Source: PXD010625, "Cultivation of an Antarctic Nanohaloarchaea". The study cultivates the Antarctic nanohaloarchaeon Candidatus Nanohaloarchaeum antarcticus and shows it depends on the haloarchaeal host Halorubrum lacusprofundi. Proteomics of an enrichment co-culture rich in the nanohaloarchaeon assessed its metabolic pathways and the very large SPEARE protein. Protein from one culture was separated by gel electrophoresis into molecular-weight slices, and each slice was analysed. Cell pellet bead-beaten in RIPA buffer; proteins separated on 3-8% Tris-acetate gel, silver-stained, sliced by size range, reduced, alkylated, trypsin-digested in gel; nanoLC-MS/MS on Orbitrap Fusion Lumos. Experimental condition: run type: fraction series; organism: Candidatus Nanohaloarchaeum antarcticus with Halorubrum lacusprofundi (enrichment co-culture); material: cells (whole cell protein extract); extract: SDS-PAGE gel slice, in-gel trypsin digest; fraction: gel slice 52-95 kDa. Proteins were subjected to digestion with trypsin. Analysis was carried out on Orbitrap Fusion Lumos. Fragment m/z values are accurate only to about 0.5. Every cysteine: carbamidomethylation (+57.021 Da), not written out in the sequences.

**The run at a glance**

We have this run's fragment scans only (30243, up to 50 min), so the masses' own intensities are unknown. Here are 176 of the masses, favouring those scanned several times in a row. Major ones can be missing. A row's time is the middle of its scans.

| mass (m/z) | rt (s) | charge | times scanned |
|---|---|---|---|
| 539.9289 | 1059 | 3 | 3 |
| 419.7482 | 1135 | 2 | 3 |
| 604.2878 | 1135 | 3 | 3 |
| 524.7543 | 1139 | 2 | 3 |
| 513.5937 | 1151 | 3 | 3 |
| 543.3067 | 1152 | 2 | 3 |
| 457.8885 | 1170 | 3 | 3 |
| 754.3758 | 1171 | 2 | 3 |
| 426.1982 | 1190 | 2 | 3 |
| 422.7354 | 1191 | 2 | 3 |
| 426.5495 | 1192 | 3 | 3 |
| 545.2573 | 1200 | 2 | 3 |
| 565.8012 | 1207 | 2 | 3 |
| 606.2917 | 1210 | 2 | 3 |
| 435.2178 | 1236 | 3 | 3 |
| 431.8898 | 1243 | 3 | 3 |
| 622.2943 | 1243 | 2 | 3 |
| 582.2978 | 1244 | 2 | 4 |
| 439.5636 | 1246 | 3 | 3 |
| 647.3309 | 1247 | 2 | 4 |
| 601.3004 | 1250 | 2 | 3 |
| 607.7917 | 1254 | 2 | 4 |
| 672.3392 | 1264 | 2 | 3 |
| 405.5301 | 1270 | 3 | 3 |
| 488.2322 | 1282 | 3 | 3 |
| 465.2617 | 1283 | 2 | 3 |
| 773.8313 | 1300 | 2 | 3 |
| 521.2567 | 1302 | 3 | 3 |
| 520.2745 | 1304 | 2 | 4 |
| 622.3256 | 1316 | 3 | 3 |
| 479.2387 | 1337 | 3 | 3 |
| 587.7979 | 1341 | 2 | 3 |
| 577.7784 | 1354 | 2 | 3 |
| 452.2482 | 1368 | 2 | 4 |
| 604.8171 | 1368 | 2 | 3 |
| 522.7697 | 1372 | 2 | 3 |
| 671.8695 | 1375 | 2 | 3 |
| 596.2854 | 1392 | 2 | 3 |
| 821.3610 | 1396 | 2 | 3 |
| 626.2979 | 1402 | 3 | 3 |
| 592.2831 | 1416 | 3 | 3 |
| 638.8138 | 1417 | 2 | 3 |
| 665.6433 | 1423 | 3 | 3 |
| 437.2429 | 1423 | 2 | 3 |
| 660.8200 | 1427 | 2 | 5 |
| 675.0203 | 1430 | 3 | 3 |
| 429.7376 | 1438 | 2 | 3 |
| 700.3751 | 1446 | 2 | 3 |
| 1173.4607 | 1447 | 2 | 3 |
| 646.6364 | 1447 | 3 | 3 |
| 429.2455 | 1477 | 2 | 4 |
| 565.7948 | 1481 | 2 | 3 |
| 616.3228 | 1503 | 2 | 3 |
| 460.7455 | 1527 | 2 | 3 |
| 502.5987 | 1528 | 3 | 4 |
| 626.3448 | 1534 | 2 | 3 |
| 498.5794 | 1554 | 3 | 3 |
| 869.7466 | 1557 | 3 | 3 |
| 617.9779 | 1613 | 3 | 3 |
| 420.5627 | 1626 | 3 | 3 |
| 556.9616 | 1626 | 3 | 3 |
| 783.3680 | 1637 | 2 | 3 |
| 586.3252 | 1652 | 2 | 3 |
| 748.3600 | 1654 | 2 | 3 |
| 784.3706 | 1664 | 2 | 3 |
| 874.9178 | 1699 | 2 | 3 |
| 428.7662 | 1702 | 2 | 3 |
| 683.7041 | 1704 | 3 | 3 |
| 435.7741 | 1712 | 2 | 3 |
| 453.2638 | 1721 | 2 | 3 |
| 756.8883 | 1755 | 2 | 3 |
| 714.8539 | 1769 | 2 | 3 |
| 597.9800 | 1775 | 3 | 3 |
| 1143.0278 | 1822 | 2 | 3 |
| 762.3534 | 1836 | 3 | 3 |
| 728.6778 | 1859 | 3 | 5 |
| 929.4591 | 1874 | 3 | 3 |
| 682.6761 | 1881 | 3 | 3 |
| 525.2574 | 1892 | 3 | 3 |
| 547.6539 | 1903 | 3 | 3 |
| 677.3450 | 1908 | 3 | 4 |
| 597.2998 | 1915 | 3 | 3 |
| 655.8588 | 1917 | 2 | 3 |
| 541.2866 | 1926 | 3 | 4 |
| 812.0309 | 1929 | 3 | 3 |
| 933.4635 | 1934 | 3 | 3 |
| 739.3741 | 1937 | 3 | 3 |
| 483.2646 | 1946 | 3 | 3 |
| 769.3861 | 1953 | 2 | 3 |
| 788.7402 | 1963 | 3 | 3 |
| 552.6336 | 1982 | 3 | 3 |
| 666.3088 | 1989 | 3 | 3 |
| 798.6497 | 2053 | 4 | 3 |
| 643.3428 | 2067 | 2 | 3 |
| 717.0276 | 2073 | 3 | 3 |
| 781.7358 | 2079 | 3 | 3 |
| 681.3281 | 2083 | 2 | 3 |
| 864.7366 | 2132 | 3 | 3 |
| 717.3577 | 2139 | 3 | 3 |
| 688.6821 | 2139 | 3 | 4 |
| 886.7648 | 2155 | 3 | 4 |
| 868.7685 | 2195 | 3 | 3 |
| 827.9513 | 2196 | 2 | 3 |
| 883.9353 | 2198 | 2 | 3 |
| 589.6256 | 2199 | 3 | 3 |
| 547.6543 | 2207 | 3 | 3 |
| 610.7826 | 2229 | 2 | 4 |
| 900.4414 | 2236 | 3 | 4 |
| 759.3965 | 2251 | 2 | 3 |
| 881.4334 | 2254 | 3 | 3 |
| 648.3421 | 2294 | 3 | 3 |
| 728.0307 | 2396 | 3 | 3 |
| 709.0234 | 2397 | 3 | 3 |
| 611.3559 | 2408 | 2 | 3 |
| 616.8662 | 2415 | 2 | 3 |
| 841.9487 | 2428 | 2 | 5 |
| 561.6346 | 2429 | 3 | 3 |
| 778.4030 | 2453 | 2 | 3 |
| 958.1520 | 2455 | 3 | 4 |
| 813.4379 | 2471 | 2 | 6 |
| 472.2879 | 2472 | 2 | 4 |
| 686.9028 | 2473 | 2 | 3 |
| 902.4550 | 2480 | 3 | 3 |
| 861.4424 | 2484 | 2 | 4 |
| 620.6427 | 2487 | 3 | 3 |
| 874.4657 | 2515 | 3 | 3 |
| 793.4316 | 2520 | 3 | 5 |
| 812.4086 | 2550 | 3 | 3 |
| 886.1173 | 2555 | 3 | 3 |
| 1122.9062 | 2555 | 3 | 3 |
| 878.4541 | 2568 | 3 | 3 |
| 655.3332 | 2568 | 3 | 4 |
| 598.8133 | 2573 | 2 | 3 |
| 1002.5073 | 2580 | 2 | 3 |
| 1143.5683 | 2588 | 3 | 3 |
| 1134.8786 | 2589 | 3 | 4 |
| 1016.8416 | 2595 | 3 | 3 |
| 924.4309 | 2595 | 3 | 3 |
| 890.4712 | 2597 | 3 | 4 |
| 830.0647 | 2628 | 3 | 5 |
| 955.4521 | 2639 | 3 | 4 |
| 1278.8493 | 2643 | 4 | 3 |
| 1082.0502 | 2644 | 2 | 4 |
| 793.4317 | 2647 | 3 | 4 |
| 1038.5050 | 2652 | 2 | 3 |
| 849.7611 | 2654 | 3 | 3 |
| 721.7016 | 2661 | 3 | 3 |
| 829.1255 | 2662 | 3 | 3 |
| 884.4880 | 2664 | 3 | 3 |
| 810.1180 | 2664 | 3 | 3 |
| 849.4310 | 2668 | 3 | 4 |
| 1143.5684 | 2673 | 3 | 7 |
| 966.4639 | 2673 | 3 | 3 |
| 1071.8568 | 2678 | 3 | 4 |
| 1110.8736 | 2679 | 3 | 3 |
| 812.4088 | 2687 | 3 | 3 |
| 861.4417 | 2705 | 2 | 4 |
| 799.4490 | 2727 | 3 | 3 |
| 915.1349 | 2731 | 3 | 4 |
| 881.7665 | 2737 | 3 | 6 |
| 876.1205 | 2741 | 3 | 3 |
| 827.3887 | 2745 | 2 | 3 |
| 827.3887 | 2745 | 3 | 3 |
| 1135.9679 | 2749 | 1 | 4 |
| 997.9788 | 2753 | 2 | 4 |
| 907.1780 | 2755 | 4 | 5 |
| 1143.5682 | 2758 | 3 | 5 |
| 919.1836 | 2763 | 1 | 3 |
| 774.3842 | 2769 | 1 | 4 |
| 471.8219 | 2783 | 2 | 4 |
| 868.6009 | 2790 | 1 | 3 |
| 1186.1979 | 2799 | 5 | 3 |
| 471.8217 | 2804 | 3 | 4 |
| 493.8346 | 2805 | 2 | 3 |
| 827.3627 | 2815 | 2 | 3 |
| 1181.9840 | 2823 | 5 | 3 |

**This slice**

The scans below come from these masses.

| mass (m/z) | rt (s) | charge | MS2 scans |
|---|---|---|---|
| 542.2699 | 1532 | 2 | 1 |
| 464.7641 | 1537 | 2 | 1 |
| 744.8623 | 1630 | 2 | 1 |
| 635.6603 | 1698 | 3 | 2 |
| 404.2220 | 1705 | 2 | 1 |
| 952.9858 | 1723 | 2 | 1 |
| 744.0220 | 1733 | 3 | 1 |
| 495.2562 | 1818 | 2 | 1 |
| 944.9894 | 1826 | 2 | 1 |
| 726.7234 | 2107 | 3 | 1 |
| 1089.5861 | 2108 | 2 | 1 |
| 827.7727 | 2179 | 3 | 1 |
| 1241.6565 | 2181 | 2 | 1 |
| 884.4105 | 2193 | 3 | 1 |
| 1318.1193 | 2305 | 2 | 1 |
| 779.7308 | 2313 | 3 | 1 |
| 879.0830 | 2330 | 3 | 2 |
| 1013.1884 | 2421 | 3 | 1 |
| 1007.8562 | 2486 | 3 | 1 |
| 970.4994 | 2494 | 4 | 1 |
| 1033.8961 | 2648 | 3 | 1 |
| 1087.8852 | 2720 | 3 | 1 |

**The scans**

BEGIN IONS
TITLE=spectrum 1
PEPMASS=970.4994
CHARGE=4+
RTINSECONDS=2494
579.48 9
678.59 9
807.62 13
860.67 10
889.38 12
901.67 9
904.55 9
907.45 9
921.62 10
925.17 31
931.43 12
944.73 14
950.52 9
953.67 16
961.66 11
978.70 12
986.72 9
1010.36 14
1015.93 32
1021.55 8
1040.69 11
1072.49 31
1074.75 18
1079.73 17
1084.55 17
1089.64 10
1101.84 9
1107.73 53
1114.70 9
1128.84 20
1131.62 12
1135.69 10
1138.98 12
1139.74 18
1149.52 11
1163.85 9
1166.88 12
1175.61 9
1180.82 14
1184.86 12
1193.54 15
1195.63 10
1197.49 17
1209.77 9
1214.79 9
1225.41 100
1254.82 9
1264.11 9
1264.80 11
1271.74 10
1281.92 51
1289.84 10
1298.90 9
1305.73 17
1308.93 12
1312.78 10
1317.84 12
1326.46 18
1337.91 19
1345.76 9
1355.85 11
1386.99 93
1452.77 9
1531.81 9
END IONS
Call: RPLIVVENGEPLLGDEEIEALERGDVEFEDLVER
Estimated confidence: very high
Ions assigned: b5 = 579.48, b6 = 678.59, b7 = 807.62, b8-NH3 = 904.55, y7 = 907.45, b8 = 921.62, y24³⁺ = 925.17, b17²⁺ = 931.43, y16²⁺ = 953.67, b9-NH3 = 961.66, b9 = 978.70, y17²⁺ = 1010.36, y18²⁺ = 1074.75, b10-H2O = 1089.64, b10 = 1107.73, y9 = 1135.69, y21²⁺ = 1225.41, y22²⁺ = 1281.92, b12 = 1317.84, y24²⁺ = 1386.99

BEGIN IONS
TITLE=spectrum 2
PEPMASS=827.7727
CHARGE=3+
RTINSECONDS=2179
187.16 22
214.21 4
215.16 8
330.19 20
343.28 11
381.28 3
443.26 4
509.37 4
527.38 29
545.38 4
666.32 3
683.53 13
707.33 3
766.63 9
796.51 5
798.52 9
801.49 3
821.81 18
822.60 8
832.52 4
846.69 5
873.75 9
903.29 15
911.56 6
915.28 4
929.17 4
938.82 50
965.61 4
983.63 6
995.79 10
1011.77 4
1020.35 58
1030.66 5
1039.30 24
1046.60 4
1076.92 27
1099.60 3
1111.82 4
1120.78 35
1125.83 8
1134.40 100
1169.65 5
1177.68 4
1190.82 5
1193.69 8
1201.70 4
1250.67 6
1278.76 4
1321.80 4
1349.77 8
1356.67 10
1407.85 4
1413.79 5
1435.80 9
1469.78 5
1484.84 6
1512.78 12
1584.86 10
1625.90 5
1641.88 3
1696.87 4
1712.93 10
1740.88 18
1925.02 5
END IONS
Call: TLDLYANVRPTYYLDGVPSPVK
Estimated confidence: very high
Ions assigned: a2 = 187.16, b2 = 215.16, b3 = 330.19, y3 = 343.28, b4 = 443.26, y5-H2O = 509.37, y5 = 527.38, y7 = 683.53, y14²⁺ = 796.51, y8 = 798.52, p-H2O³⁺ = 821.81, y16²⁺ = 903.29, y9 = 911.56, y17²⁺ = 938.82, y18²⁺ = 1020.35, b9 = 1046.60, y19²⁺ = 1076.92, y20²⁺ = 1134.40, y21²⁺ = 1190.82, y12-NH3 = 1321.80, b12 = 1407.85, y13 = 1435.80

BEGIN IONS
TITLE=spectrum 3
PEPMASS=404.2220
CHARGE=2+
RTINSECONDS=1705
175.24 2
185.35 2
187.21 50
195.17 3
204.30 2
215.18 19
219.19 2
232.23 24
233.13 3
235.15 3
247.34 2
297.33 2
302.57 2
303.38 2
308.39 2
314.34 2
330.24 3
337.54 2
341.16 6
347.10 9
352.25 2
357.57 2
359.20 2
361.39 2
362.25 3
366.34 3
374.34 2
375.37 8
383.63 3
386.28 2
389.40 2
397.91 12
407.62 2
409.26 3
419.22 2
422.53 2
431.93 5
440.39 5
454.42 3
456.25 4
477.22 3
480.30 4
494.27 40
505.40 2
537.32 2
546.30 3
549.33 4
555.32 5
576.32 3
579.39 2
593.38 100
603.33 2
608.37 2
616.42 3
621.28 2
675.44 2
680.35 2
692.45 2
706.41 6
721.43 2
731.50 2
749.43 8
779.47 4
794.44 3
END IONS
Call: TLVFDGR
Estimated confidence: high
Ions assigned: a2 = 187.21, b2 = 215.18, y2 = 232.23, y3-NH3 = 330.24, y3 = 347.10, y4-NH3 = 477.22, y4 = 494.27, y5 = 593.38, y6 = 706.41

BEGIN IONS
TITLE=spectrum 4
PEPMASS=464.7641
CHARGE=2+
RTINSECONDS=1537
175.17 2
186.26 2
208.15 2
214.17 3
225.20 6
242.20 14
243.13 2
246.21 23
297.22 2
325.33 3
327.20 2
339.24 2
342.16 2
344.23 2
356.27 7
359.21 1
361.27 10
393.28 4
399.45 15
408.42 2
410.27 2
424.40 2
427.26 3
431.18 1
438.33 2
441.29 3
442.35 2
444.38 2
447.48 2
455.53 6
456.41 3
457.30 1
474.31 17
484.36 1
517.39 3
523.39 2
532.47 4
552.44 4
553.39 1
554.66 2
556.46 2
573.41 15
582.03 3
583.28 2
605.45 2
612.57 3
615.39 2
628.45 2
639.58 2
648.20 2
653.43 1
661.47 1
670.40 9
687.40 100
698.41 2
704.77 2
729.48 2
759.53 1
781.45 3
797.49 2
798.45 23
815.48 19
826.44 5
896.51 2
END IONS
Call: IQNVIDAR
Estimated confidence: very high
Ions assigned: y1 = 175.17, a2 = 214.17, b2-NH3 = 225.20, b2 = 242.20, y2 = 246.21, b3 = 356.27, y3 = 361.27, y7-H2O²⁺ = 399.45, y7²⁺ = 408.42, y4 = 474.31, y5-NH3 = 556.46, y5 = 573.41, y6-NH3 = 670.40, y6 = 687.40, y7-NH3 = 798.45, y7 = 815.48

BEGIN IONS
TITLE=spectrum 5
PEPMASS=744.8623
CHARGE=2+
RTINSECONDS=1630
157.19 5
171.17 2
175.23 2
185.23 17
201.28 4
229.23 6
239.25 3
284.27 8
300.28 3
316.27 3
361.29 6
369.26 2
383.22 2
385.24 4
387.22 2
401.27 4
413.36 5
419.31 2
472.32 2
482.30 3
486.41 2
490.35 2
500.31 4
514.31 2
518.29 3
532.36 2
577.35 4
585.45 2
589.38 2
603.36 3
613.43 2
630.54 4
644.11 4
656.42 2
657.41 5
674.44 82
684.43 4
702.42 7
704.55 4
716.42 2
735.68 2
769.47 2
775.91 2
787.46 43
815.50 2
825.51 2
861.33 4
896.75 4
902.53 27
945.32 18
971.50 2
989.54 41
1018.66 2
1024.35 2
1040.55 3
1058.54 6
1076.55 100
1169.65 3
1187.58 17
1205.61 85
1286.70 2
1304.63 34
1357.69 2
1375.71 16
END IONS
Call: IAVESSDLPSEGER
Estimated confidence: very high
Ions assigned: y1 = 175.23, b2 = 185.23, b3 = 284.27, y3 = 361.29, b4 = 413.36, b5-H2O = 482.30, y4 = 490.35, b5 = 500.31, y5 = 577.35, y11²⁺ = 603.36, y6-H2O = 656.42, y6-NH3 = 657.41, y6 = 674.44, b7-H2O = 684.43, b7 = 702.42, y7-H2O = 769.47, y7 = 787.46, b8 = 815.50, y8 = 902.53, y9-H2O = 971.50, y9 = 989.54, y10-H2O = 1058.54, y10 = 1076.55, y11-H2O = 1187.58, y11 = 1205.61, y12 = 1304.63, y13-H2O = 1357.69, y13 = 1375.71

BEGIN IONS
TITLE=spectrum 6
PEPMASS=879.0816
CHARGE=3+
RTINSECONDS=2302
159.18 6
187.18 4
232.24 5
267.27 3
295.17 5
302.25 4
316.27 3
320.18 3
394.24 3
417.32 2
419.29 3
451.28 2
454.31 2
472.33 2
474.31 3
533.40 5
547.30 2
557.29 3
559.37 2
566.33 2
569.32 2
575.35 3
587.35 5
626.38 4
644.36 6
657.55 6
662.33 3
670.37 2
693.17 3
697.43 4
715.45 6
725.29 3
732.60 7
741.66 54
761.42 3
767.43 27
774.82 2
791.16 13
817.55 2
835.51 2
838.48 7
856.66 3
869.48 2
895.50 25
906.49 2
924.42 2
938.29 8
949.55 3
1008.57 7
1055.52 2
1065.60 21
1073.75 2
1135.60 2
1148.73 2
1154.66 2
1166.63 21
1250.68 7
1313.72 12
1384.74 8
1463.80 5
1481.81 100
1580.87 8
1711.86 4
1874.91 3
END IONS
Call: SVDSTDGVYMVPAFTGLGAPHWDGR
Estimated confidence: very high
Ions assigned: b2 = 187.18, y2 = 232.24, y4²⁺ = 267.27, b3 = 302.25, b5-H2O = 472.33, b6-H2O = 587.35, b12²⁺ = 626.38, b7-H2O = 644.36, y12²⁺ = 657.55, b7 = 662.33, y5 = 670.37, y13²⁺ = 693.17, y14-H2O²⁺ = 732.60, y14²⁺ = 741.66, b8 = 761.42, y6 = 767.43, y15²⁺ = 791.16, y7 = 838.48, y16²⁺ = 856.66, y8 = 895.50, b9-H2O = 906.49, b9 = 924.42, y17²⁺ = 938.29, y9 = 1008.57, b10 = 1055.52, y10 = 1065.60, y20²⁺ = 1073.75, y11-H2O = 1148.73, b11 = 1154.66, y11 = 1166.63, y12 = 1313.72, y13 = 1384.74, y14-H2O = 1463.80, y14 = 1481.81, y15 = 1580.87, y16 = 1711.86, y17 = 1874.91

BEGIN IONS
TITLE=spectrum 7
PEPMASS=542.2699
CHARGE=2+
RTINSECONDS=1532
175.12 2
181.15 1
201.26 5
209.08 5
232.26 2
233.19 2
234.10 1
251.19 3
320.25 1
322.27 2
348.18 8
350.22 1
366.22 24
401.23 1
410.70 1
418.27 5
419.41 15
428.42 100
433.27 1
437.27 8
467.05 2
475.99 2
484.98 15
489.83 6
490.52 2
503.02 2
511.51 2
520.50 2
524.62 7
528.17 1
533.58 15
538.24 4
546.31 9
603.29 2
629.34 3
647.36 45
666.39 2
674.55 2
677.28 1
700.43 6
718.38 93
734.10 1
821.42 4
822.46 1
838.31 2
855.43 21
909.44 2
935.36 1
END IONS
Call: DLHATQWGR
Estimated confidence: very high
Ions assigned: a2 = 201.26, y2 = 232.26, b3-H2O = 348.18, b3 = 366.22, y3 = 418.27, y7-H2O²⁺ = 419.41, y7²⁺ = 428.42, b4 = 437.27, y8²⁺ = 484.98, p-H2O²⁺ = 533.58, b5 = 538.24, y4 = 546.31, y5-H2O = 629.34, y5 = 647.36, b6 = 666.39, y6-H2O = 700.43, y6 = 718.38, y7 = 855.43, b8 = 909.44

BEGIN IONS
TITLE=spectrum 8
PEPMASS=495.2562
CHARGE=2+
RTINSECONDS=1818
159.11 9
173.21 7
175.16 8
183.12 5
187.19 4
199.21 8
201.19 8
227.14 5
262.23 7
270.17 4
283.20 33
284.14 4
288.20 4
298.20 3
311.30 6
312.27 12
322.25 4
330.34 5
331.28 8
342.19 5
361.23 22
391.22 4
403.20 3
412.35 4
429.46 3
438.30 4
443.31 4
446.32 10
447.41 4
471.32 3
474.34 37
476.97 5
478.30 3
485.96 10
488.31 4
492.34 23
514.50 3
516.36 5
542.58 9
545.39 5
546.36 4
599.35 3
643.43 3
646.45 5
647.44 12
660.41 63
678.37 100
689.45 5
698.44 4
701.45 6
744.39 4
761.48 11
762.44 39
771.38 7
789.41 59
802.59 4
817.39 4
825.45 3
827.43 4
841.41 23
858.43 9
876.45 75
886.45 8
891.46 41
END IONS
Call: LSEWLADR
Estimated confidence: high
Ions assigned: imm W = 159.11, a2 = 173.21, y1 = 175.16, b2-H2O = 183.12, b2 = 201.19, b3-H2O = 312.27, b3 = 330.34, y3 = 361.23, y4 = 474.34, a4 = 488.31, b4 = 516.36, y5-NH3 = 643.43, y5 = 660.41, y6-H2O = 771.38, y6 = 789.41, y7-H2O = 858.43, y7 = 876.45

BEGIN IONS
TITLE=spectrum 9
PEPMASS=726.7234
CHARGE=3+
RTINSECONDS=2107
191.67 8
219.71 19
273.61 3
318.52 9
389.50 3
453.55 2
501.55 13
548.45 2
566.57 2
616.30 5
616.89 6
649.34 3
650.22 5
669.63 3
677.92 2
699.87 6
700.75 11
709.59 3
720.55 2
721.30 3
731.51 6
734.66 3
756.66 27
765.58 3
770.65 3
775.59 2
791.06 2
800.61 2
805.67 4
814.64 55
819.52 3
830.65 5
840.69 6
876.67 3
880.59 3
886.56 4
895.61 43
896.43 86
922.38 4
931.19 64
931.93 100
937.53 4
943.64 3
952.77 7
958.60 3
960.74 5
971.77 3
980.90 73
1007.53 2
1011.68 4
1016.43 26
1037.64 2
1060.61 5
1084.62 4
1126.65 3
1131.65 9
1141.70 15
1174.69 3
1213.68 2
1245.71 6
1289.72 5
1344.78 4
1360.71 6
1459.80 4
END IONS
Call: FAVAYDLTRPTLVDDGVAVR
Estimated confidence: very high
Ions assigned: b3 = 318.52, b4 = 389.50, y5 = 501.55, y7 = 731.51, y14²⁺ = 756.66, y16²⁺ = 895.61, y17²⁺ = 931.19, y9 = 943.64, y18²⁺ = 980.90, y19²⁺ = 1016.43, b9 = 1037.64, y11 = 1141.70

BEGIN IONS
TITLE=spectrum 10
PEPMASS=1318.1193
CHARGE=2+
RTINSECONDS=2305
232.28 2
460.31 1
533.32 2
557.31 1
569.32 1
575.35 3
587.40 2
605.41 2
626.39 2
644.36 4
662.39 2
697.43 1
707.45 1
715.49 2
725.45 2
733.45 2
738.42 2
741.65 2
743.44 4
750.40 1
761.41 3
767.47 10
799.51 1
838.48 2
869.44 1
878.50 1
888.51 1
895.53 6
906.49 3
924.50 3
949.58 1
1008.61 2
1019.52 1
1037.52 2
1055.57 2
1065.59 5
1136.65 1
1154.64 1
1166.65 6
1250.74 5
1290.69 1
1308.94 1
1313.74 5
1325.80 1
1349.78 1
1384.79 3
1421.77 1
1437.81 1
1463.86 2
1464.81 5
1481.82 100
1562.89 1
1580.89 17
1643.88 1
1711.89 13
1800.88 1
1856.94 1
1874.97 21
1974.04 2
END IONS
Same neutral mass as scan 6, in a different charge state and at about the same time. Recurring here: that scan's y11, y12, y13, y14, y14²⁺, y15, y16 and y17.
Call: SVDSTDGVYMVPAFTGLGAPHWDGR
Estimated confidence: very high
Ions assigned: y4 = 533.32, b7-H2O = 644.36, b7 = 662.39, y14²⁺ = 741.65, b8-H2O = 743.44, b8 = 761.41, y6 = 767.47, y7 = 838.48, y8 = 895.53, b9-H2O = 906.49, b9 = 924.50, y9 = 1008.61, b10-H2O = 1037.52, b10 = 1055.57, y10 = 1065.59, b11 = 1154.64, y11 = 1166.65, y12 = 1313.74, y13 = 1384.79, y14-NH3 = 1464.81, y14 = 1481.82, y15-H2O = 1562.89, y15 = 1580.89, y16 = 1711.89, y17 = 1874.97

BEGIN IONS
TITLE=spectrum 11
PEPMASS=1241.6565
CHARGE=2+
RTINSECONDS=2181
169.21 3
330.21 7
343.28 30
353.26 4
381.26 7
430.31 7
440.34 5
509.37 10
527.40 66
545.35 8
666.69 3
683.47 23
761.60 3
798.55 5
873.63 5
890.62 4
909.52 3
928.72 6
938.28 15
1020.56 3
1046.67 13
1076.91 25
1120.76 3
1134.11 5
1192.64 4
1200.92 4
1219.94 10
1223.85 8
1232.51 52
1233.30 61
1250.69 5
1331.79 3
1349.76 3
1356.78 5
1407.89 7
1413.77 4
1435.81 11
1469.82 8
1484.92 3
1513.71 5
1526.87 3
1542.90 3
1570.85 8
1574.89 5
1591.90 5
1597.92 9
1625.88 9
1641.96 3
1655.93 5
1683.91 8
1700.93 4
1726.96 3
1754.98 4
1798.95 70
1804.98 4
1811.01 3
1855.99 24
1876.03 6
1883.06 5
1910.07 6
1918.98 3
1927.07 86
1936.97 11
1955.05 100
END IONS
Call: TLDLYANVRPTYYLDGVPSPVK isolated at M+1
Estimated confidence: very high
Ions assigned: b3 = 330.21, y3 = 343.28, y4 = 430.31, y5-H2O = 509.37, y5 = 527.40, y7 = 683.47, y8 = 798.55, b8-NH3 = 873.63, b8 = 890.62, b9 = 1046.67, y19²⁺ = 1076.91, y20²⁺ = 1134.11, p-H2O²⁺ = 1232.51, b12 = 1407.89, y13 = 1435.81, a13 = 1542.90, b13 = 1570.85, y14-NH3 = 1574.89, y14 = 1591.90, a14 = 1655.93, b14 = 1683.91, b15 = 1798.95, y16 = 1804.98, b16 = 1855.99, y17 = 1876.03, a17 = 1927.07, b17-H2O = 1936.97, b17 = 1955.05

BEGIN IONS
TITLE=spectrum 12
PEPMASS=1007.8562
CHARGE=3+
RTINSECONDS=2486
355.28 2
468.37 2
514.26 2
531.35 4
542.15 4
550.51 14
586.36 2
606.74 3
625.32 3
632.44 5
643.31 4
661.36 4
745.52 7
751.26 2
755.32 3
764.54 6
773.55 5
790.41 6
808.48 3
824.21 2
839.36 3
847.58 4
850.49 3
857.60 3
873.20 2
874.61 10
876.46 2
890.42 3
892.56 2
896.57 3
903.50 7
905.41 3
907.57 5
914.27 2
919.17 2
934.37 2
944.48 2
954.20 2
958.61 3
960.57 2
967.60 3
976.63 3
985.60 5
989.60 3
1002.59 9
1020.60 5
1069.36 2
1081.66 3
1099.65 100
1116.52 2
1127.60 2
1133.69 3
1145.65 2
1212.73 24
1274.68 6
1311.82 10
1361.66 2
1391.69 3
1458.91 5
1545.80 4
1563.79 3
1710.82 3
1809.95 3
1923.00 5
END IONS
Call: GMETLEEIGKGESTTFVLPQELTSLVGR
Estimated confidence: very high
Ions assigned: y5 = 531.35, y10²⁺ = 550.51, y6 = 632.44, b6-H2O = 643.31, b6 = 661.36, y7 = 745.52, b7 = 790.41, y8-NH3 = 857.60, y8 = 874.61, b8 = 903.50, b17²⁺ = 905.41, y18-H2O²⁺ = 958.61, b9 = 960.57, y18²⁺ = 967.60, y9-NH3 = 985.60, y9 = 1002.59, y10-H2O = 1081.66, y10 = 1099.65, b11-H2O = 1127.60, b11 = 1145.65, y11 = 1212.73, b12 = 1274.68, y12 = 1311.82, b13 = 1361.66, y13 = 1458.91, b15-H2O = 1545.80, b15 = 1563.79, b16 = 1710.82, b17 = 1809.95, b18 = 1923.00

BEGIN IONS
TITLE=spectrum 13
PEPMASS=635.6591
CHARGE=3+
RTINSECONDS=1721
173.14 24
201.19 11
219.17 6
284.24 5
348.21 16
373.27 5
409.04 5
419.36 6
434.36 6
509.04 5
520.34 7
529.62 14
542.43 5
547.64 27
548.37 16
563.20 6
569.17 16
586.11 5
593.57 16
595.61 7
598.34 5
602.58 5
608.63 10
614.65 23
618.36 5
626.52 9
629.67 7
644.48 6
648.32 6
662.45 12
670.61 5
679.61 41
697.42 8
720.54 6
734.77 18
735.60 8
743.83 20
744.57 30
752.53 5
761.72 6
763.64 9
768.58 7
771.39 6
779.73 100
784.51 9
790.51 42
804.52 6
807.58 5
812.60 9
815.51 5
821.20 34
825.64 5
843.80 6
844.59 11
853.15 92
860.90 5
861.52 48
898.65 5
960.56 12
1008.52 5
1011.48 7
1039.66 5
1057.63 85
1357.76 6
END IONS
Call: SLM(ox)AEGDKPVAGADLSSLK
Estimated confidence: very high
Ions assigned: a2 = 173.14, b2 = 201.19, b3 = 348.21, b4 = 419.36, y4 = 434.36, y11²⁺ = 529.62, b5 = 548.37, y17³⁺ = 569.17, y12²⁺ = 593.57, y6-H2O = 644.48, y6 = 662.45, y14²⁺ = 679.61, y15²⁺ = 743.83, y16²⁺ = 779.73, y8 = 790.51, y17²⁺ = 853.15, y9 = 861.52, y10 = 960.56, y11-H2O = 1039.66, y11 = 1057.63, y14 = 1357.76

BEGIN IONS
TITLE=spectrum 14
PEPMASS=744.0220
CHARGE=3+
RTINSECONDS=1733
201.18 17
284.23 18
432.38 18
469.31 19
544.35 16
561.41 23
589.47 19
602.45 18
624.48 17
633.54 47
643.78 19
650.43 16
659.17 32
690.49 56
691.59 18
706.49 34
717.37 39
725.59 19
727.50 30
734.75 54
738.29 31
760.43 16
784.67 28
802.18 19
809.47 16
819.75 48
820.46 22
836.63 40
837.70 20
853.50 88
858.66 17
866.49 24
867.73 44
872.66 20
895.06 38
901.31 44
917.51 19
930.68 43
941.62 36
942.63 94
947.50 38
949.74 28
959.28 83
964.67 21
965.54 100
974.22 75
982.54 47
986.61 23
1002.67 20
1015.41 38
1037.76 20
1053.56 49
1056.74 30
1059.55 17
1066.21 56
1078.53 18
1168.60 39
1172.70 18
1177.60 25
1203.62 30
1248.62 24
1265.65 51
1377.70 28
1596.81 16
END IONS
Call: VGAGIVHDSEPDAEYEETLAK
Estimated confidence: very high
Ions assigned: y2-NH3 = 201.18, y4 = 432.38, y5-NH3 = 544.35, y5 = 561.41, b12²⁺ = 589.47, y11-H2O²⁺ = 624.48, y11²⁺ = 633.54, y6 = 690.49, y6 M+1 = 691.59, p-H2O³⁺ = 738.29, b9 = 836.63, b9 M+1 = 837.70, y7 = 853.50, y15-H2O²⁺ = 858.66, y15²⁺ = 867.73, b18-H2O²⁺ = 941.62, b10-H2O = 947.50, y17-H2O²⁺ or y8-H2O = 964.67, b10 = 965.54, y8 = 982.54, y19²⁺ = 1037.76, y9 = 1053.56, y20²⁺ = 1066.21, y10 = 1168.60, b12 = 1177.60, b13 = 1248.62, y11 = 1265.65, b14 = 1377.70, y14 = 1596.81

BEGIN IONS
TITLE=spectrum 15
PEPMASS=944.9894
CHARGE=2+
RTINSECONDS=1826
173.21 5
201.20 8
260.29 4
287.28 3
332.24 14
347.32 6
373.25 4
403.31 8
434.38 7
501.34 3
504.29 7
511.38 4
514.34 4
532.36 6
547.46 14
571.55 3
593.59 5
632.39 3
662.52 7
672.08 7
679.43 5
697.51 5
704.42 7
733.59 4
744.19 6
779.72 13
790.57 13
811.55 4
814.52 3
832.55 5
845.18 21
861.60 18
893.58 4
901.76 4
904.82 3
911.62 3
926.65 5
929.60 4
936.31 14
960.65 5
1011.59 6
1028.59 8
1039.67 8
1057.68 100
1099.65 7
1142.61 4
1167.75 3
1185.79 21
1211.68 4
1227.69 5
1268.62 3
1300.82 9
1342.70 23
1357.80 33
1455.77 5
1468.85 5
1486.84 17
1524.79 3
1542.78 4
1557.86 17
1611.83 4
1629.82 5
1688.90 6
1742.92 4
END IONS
Relative to scan 13, the neutral mass is about 15.99 Da lighter. Shared peaks include scan 13's y9, y10, y11, y12²⁺, y14, y14²⁺, y15²⁺ and y16²⁺. Moved by the same mass, divided by the ion's charge: that scan's b3 to 332.24, b4 to 403.31, b5 to 532.36, y17²⁺ to 845.18.
Call: SLMAEGDKPVAGADLSSLK
Estimated confidence: very high
Ions assigned: a2 = 173.21, b2 = 201.20, y2 = 260.29, b3 = 332.24, y3 = 347.32, b4 = 403.31, y4 = 434.38, a5 = 504.29, b5-H2O = 514.34, b5 = 532.36, y5 = 547.46, y12²⁺ = 593.59, y6 = 662.52, y14²⁺ = 679.43, b7 = 704.42, y7 = 733.59, y15²⁺ = 744.19, y16²⁺ = 779.72, y8 = 790.57, b8-H2O = 814.52, b8 = 832.55, y17²⁺ = 845.18, y9 = 861.60, y18²⁺ = 901.76, b9-H2O = 911.62, b9 = 929.60, p-H2O²⁺ = 936.31, y10 = 960.65, b10-NH3 = 1011.59, b10 = 1028.59, y11-H2O = 1039.67, y11 = 1057.68, b11 = 1099.65, y12-H2O = 1167.75, y12 = 1185.79, b13 = 1227.69, y13 = 1300.82, b14 = 1342.70, y14 = 1357.80, b15 = 1455.77, y15-H2O = 1468.85, y15 = 1486.84, b16-H2O = 1524.79, b16 = 1542.78, y16 = 1557.86, b17-H2O = 1611.83, b17 = 1629.82, y17 = 1688.90, b18 = 1742.92

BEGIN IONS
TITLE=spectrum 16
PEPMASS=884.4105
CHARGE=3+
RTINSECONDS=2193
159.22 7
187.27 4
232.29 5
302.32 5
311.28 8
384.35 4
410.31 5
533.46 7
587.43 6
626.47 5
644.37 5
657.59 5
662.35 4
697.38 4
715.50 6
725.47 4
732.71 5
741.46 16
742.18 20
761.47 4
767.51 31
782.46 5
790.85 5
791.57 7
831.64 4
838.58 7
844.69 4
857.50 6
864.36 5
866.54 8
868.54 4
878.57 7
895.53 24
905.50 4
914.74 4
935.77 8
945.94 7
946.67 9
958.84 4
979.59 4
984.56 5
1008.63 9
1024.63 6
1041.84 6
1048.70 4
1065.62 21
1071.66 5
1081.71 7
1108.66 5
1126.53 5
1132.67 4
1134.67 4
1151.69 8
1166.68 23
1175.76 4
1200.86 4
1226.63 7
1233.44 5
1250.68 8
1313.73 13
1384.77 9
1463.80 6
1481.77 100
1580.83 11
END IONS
Against scan 10, this peptide measures about 15.99 Da heavier. Shared peaks include scan 10's y9, y10, y11, y12, y13, y14, y14²⁺ and y15. Shifted by that mass: that scan's b10 to 1071.66.
Call: SVDSTDGVYM(ox)VPAFTGLGAPHWDGR
Estimated confidence: very high
Ions assigned: b2 = 187.27, y2 = 232.29, b3 = 302.32, y6²⁺ = 384.35, b7-H2O = 644.37, y12²⁺ = 657.59, b7 = 662.35, y14²⁺ = 741.46, b8 = 761.47, y6 = 767.51, y7 = 838.58, y8 = 895.53, y9 = 1008.63, y10 = 1065.62, b10 = 1071.66, y20²⁺ = 1081.71, y11 = 1166.68, y22²⁺ = 1175.76, y12 = 1313.73, y13 = 1384.77, y14-H2O = 1463.80, y14 = 1481.77, y15 = 1580.83

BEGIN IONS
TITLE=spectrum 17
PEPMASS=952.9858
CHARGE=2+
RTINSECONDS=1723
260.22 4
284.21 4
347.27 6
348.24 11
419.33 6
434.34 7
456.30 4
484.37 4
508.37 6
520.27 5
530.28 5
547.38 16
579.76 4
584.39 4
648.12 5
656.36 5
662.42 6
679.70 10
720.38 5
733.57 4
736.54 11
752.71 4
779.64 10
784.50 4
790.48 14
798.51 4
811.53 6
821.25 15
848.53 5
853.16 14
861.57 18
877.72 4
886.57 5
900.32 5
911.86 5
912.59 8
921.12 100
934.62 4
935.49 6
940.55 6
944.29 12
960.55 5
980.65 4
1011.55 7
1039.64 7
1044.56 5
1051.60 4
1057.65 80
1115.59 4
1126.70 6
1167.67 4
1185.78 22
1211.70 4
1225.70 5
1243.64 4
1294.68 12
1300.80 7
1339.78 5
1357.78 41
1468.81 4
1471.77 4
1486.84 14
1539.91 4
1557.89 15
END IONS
The same neutral mass as scan 13, at another charge and at about the same time. Recurring here: scan 13's y8, y9, y10, y11, y14, y14²⁺, y16²⁺ and y17²⁺.
Call: SLM(ox)AEGDKPVAGADLSSLK
Estimated confidence: very high
Ions assigned: y2 = 260.22, y3 = 347.27, b3 = 348.24, b4 = 419.33, y4 = 434.34, a5 = 520.27, b5-H2O = 530.28, y5 = 547.38, y6 = 662.42, y14²⁺ = 679.70, b7 = 720.38, y7 = 733.57, b15²⁺ = 736.54, y16²⁺ = 779.64, y8 = 790.48, b8 = 848.53, y17²⁺ = 853.16, y9 = 861.57, p-H2O²⁺ = 944.29, y10 = 960.55, y11-H2O = 1039.64, b10 = 1044.56, y11 = 1057.65, b11 = 1115.59, y12-H2O = 1167.67, y12 = 1185.78, b13-H2O = 1225.70, b13 = 1243.64, y13 = 1300.80, y14-H2O = 1339.78, y14 = 1357.78, y15-H2O = 1468.81, b15 = 1471.77, y15 = 1486.84, y16-H2O = 1539.91, y16 = 1557.89

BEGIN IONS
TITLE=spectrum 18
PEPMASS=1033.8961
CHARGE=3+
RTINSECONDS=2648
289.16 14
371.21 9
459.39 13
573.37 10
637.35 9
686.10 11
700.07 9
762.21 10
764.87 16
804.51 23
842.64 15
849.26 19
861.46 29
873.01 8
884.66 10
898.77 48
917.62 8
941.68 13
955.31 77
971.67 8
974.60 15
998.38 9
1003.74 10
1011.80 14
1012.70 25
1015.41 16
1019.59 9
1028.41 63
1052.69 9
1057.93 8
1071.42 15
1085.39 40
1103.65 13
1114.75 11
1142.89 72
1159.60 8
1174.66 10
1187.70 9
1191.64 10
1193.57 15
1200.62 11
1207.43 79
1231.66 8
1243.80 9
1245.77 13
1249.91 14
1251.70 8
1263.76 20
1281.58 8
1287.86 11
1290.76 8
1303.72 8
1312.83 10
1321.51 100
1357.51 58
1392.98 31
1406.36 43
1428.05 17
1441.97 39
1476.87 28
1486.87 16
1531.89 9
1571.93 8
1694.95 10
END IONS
Call: LVRDLFELAGEREPAVIFIDEIDAVAAK
Estimated confidence: very high
Ions assigned: y3 = 289.16, y4-NH3 = 371.21, y5 = 459.39, b17³⁺ = 637.35, b20³⁺ = 762.21, b13²⁺ = 764.87, b14-H2O²⁺ = 804.51, b15²⁺ = 849.26, y24³⁺ = 873.01, b16²⁺ = 898.77, b17²⁺ = 955.31, b18-H2O²⁺ = 1019.59, y20²⁺ = 1057.93, b19²⁺ = 1085.39, b20²⁺ = 1142.89, y11-NH3 = 1174.66, y11 = 1191.64, b21²⁺ = 1207.43, b22²⁺ = 1263.76, b23²⁺ = 1321.51, b25²⁺ = 1406.36, b26²⁺ = 1441.97, y15 = 1571.93

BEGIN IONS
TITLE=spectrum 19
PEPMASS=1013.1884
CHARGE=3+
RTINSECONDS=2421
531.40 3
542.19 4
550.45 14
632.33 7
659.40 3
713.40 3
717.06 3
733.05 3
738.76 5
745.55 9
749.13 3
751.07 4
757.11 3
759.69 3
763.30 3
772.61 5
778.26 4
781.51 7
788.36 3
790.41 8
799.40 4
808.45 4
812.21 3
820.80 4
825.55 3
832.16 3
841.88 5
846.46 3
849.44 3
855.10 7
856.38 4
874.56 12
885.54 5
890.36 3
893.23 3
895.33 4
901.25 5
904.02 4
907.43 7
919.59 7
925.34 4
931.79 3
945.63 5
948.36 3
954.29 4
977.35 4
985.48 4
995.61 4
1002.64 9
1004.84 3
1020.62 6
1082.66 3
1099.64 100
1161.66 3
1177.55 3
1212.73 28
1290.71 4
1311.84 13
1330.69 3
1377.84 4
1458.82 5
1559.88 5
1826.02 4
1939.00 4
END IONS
Against scan 12, the neutral mass is about 16.00 Da heavier. The peaks in common include that scan's y7, y8, y9, y10, y10²⁺, y11, y12 and y13. Moved by the same mass: scan 12's b8 to 919.59, b11 to 1161.66, b12 to 1290.71, b17 to 1826.02, b18 to 1939.00.
Call: GM(ox)ETLEEIGKGESTTFVLPQELTSLVGR
Estimated confidence: very high
Ions assigned: y5 = 531.40, y10²⁺ = 550.45, y6 = 632.33, b6-H2O = 659.40, y7 = 745.55, b7-H2O = 788.36, b15²⁺ = 790.41, y8 = 874.56, b8 = 919.59, y9 = 1002.64, y10 = 1099.64, b11 = 1161.66, y11 = 1212.73, b12 = 1290.71, y12 = 1311.84, y13 = 1458.82, y14 = 1559.88, b17 = 1826.02, b18 = 1939.00

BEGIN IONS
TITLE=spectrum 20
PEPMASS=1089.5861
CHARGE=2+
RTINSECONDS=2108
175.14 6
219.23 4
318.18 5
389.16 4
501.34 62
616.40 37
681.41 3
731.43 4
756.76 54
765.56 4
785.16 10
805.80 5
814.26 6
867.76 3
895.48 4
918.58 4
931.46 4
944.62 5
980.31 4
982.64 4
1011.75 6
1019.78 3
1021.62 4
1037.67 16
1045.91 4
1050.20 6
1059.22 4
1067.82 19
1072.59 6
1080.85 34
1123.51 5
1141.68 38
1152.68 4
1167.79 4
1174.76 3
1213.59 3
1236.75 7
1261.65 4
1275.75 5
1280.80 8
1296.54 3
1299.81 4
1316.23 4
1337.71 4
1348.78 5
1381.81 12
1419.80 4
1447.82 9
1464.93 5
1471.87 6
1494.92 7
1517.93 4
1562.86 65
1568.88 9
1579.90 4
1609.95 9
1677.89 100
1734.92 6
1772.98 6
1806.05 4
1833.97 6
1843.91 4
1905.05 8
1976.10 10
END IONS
Same neutral mass as scan 9, at another charge and at about the same time. The peaks in common include that scan's b3, b4, b9, y5, y7, y11, y14²⁺ and y16²⁺.
Call: FAVAYDLTRPTLVDDGVAVR
Estimated confidence: very high
Ions assigned: y1 = 175.14, b2 = 219.23, b3 = 318.18, b4 = 389.16, y5 = 501.34, y6 = 616.40, y7 = 731.43, y14²⁺ = 756.76, y16²⁺ = 895.48, b9 = 1037.67, p-H2O²⁺ = 1080.85, y11 = 1141.68, y12-NH3 = 1280.80, b12 = 1348.78, y13-NH3 = 1381.81, a13 = 1419.80, b13 = 1447.82, y14-NH3 = 1494.92, b14 = 1562.86, y15-NH3 = 1609.95, b15 = 1677.89, b16 = 1734.92, y16-NH3 = 1772.98, a17 = 1806.05, b17 = 1833.97, y17-NH3 = 1843.91, b18 = 1905.05, a19 = 1976.10

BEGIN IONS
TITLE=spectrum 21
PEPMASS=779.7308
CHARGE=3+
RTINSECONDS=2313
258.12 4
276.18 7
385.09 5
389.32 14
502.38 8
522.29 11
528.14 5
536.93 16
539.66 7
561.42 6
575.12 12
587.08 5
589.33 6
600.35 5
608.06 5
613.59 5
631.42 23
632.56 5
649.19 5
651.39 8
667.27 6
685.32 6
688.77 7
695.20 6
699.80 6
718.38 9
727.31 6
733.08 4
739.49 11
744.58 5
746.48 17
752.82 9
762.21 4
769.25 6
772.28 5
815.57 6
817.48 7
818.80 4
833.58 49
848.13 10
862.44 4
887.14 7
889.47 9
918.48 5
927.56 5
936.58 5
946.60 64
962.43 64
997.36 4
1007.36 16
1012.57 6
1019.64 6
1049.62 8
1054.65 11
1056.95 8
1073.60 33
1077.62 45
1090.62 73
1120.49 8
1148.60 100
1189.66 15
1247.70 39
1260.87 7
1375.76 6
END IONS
Call: DIGVHPVVEMAVQESDEIITR
Estimated confidence: very high
Ions assigned: y2 = 276.18, y3 = 389.32, y4 = 502.38, b5 = 522.29, b11²⁺ = 575.12, y5 = 631.42, y5 M+1 = 632.56, b7 = 718.38, y6 = 746.48, b14²⁺ = 752.82, y7-H2O = 815.57, b8 = 817.48, y7 = 833.58, b9 = 946.60, y8 = 962.43, a10 = 1049.62, b10 = 1077.62, y9 = 1090.62, b11 = 1148.60, y10 = 1189.66, b12 = 1247.70, b13 = 1375.76

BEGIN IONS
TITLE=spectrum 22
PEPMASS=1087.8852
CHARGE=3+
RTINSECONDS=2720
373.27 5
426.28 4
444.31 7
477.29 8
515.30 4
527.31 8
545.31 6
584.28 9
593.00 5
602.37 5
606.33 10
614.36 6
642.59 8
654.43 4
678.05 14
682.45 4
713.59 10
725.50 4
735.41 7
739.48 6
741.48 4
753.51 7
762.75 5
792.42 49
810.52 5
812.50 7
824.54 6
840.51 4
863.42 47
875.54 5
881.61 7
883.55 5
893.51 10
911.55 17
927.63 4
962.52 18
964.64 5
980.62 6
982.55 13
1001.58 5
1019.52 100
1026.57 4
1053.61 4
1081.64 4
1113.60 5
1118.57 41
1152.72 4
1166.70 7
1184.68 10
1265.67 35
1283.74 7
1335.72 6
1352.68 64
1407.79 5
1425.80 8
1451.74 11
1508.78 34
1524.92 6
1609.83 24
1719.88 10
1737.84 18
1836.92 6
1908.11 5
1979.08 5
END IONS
Call: GTVDATGPLVAMAVAAVQTGVSFVGVAGEETNSR
Estimated confidence: very high
Ions assigned: b4 = 373.27, b5-H2O = 426.28, b5 = 444.31, y4 = 477.29, b6-H2O = 527.31, b6 = 545.31, b7-H2O = 584.28, b7 = 602.37, y5 = 606.33, b14²⁺ = 642.59, b15²⁺ = 678.05, b16²⁺ = 713.59, y6 = 735.41, y7 = 792.42, b9 = 812.50, y8 = 863.42, a10 = 883.55, b10-H2O = 893.51, b10 = 911.55, y9 = 962.52, b11-H2O = 964.64, b11 = 982.55, y10-H2O = 1001.58, y10 = 1019.52, b12 = 1113.60, y11 = 1118.57, b13-H2O = 1166.70, b13 = 1184.68, y12 = 1265.67, b14 = 1283.74, y13-NH3 = 1335.72, y13 = 1352.68, b16-H2O = 1407.79, b16 = 1425.80, y14 = 1451.74, y15 = 1508.78, b17 = 1524.92, y16 = 1609.83, y17-H2O = 1719.88, y17 = 1737.84, y18 = 1836.92, y19 = 1908.11

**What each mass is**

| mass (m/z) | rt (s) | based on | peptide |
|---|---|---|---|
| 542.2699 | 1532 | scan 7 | DLHATQWGR |
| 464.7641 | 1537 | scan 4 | IQNVIDAR |
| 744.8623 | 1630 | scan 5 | IAVESSDLPSEGER |
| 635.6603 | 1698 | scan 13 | SLM(ox)AEGDKPVAGADLSSLK |
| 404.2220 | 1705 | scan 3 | TLVFDGR |
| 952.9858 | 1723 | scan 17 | SLM(ox)AEGDKPVAGADLSSLK |
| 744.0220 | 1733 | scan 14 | VGAGIVHDSEPDAEYEETLAK |
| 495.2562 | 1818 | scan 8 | LSEWLADR |
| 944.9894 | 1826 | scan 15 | SLMAEGDKPVAGADLSSLK |
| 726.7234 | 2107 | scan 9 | FAVAYDLTRPTLVDDGVAVR |
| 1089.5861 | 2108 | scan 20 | FAVAYDLTRPTLVDDGVAVR |
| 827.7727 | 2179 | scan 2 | TLDLYANVRPTYYLDGVPSPVK |
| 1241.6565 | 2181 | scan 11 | TLDLYANVRPTYYLDGVPSPVK isolated at M+1 |
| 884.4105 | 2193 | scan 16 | SVDSTDGVYM(ox)VPAFTGLGAPHWDGR |
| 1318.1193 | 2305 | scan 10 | SVDSTDGVYMVPAFTGLGAPHWDGR |
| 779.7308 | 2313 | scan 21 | DIGVHPVVEMAVQESDEIITR |
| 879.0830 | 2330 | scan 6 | SVDSTDGVYMVPAFTGLGAPHWDGR |
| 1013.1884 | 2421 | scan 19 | GM(ox)ETLEEIGKGESTTFVLPQELTSLVGR |
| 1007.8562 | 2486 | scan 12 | GMETLEEIGKGESTTFVLPQELTSLVGR |
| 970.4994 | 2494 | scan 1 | RPLIVVENGEPLLGDEEIEALERGDVEFEDLVER |
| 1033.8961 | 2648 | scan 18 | LVRDLFELAGEREPAVIFIDEIDAVAAK |
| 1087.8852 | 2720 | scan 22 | GTVDATGPLVAMAVAAVQTGVSFVGVAGEETNSR |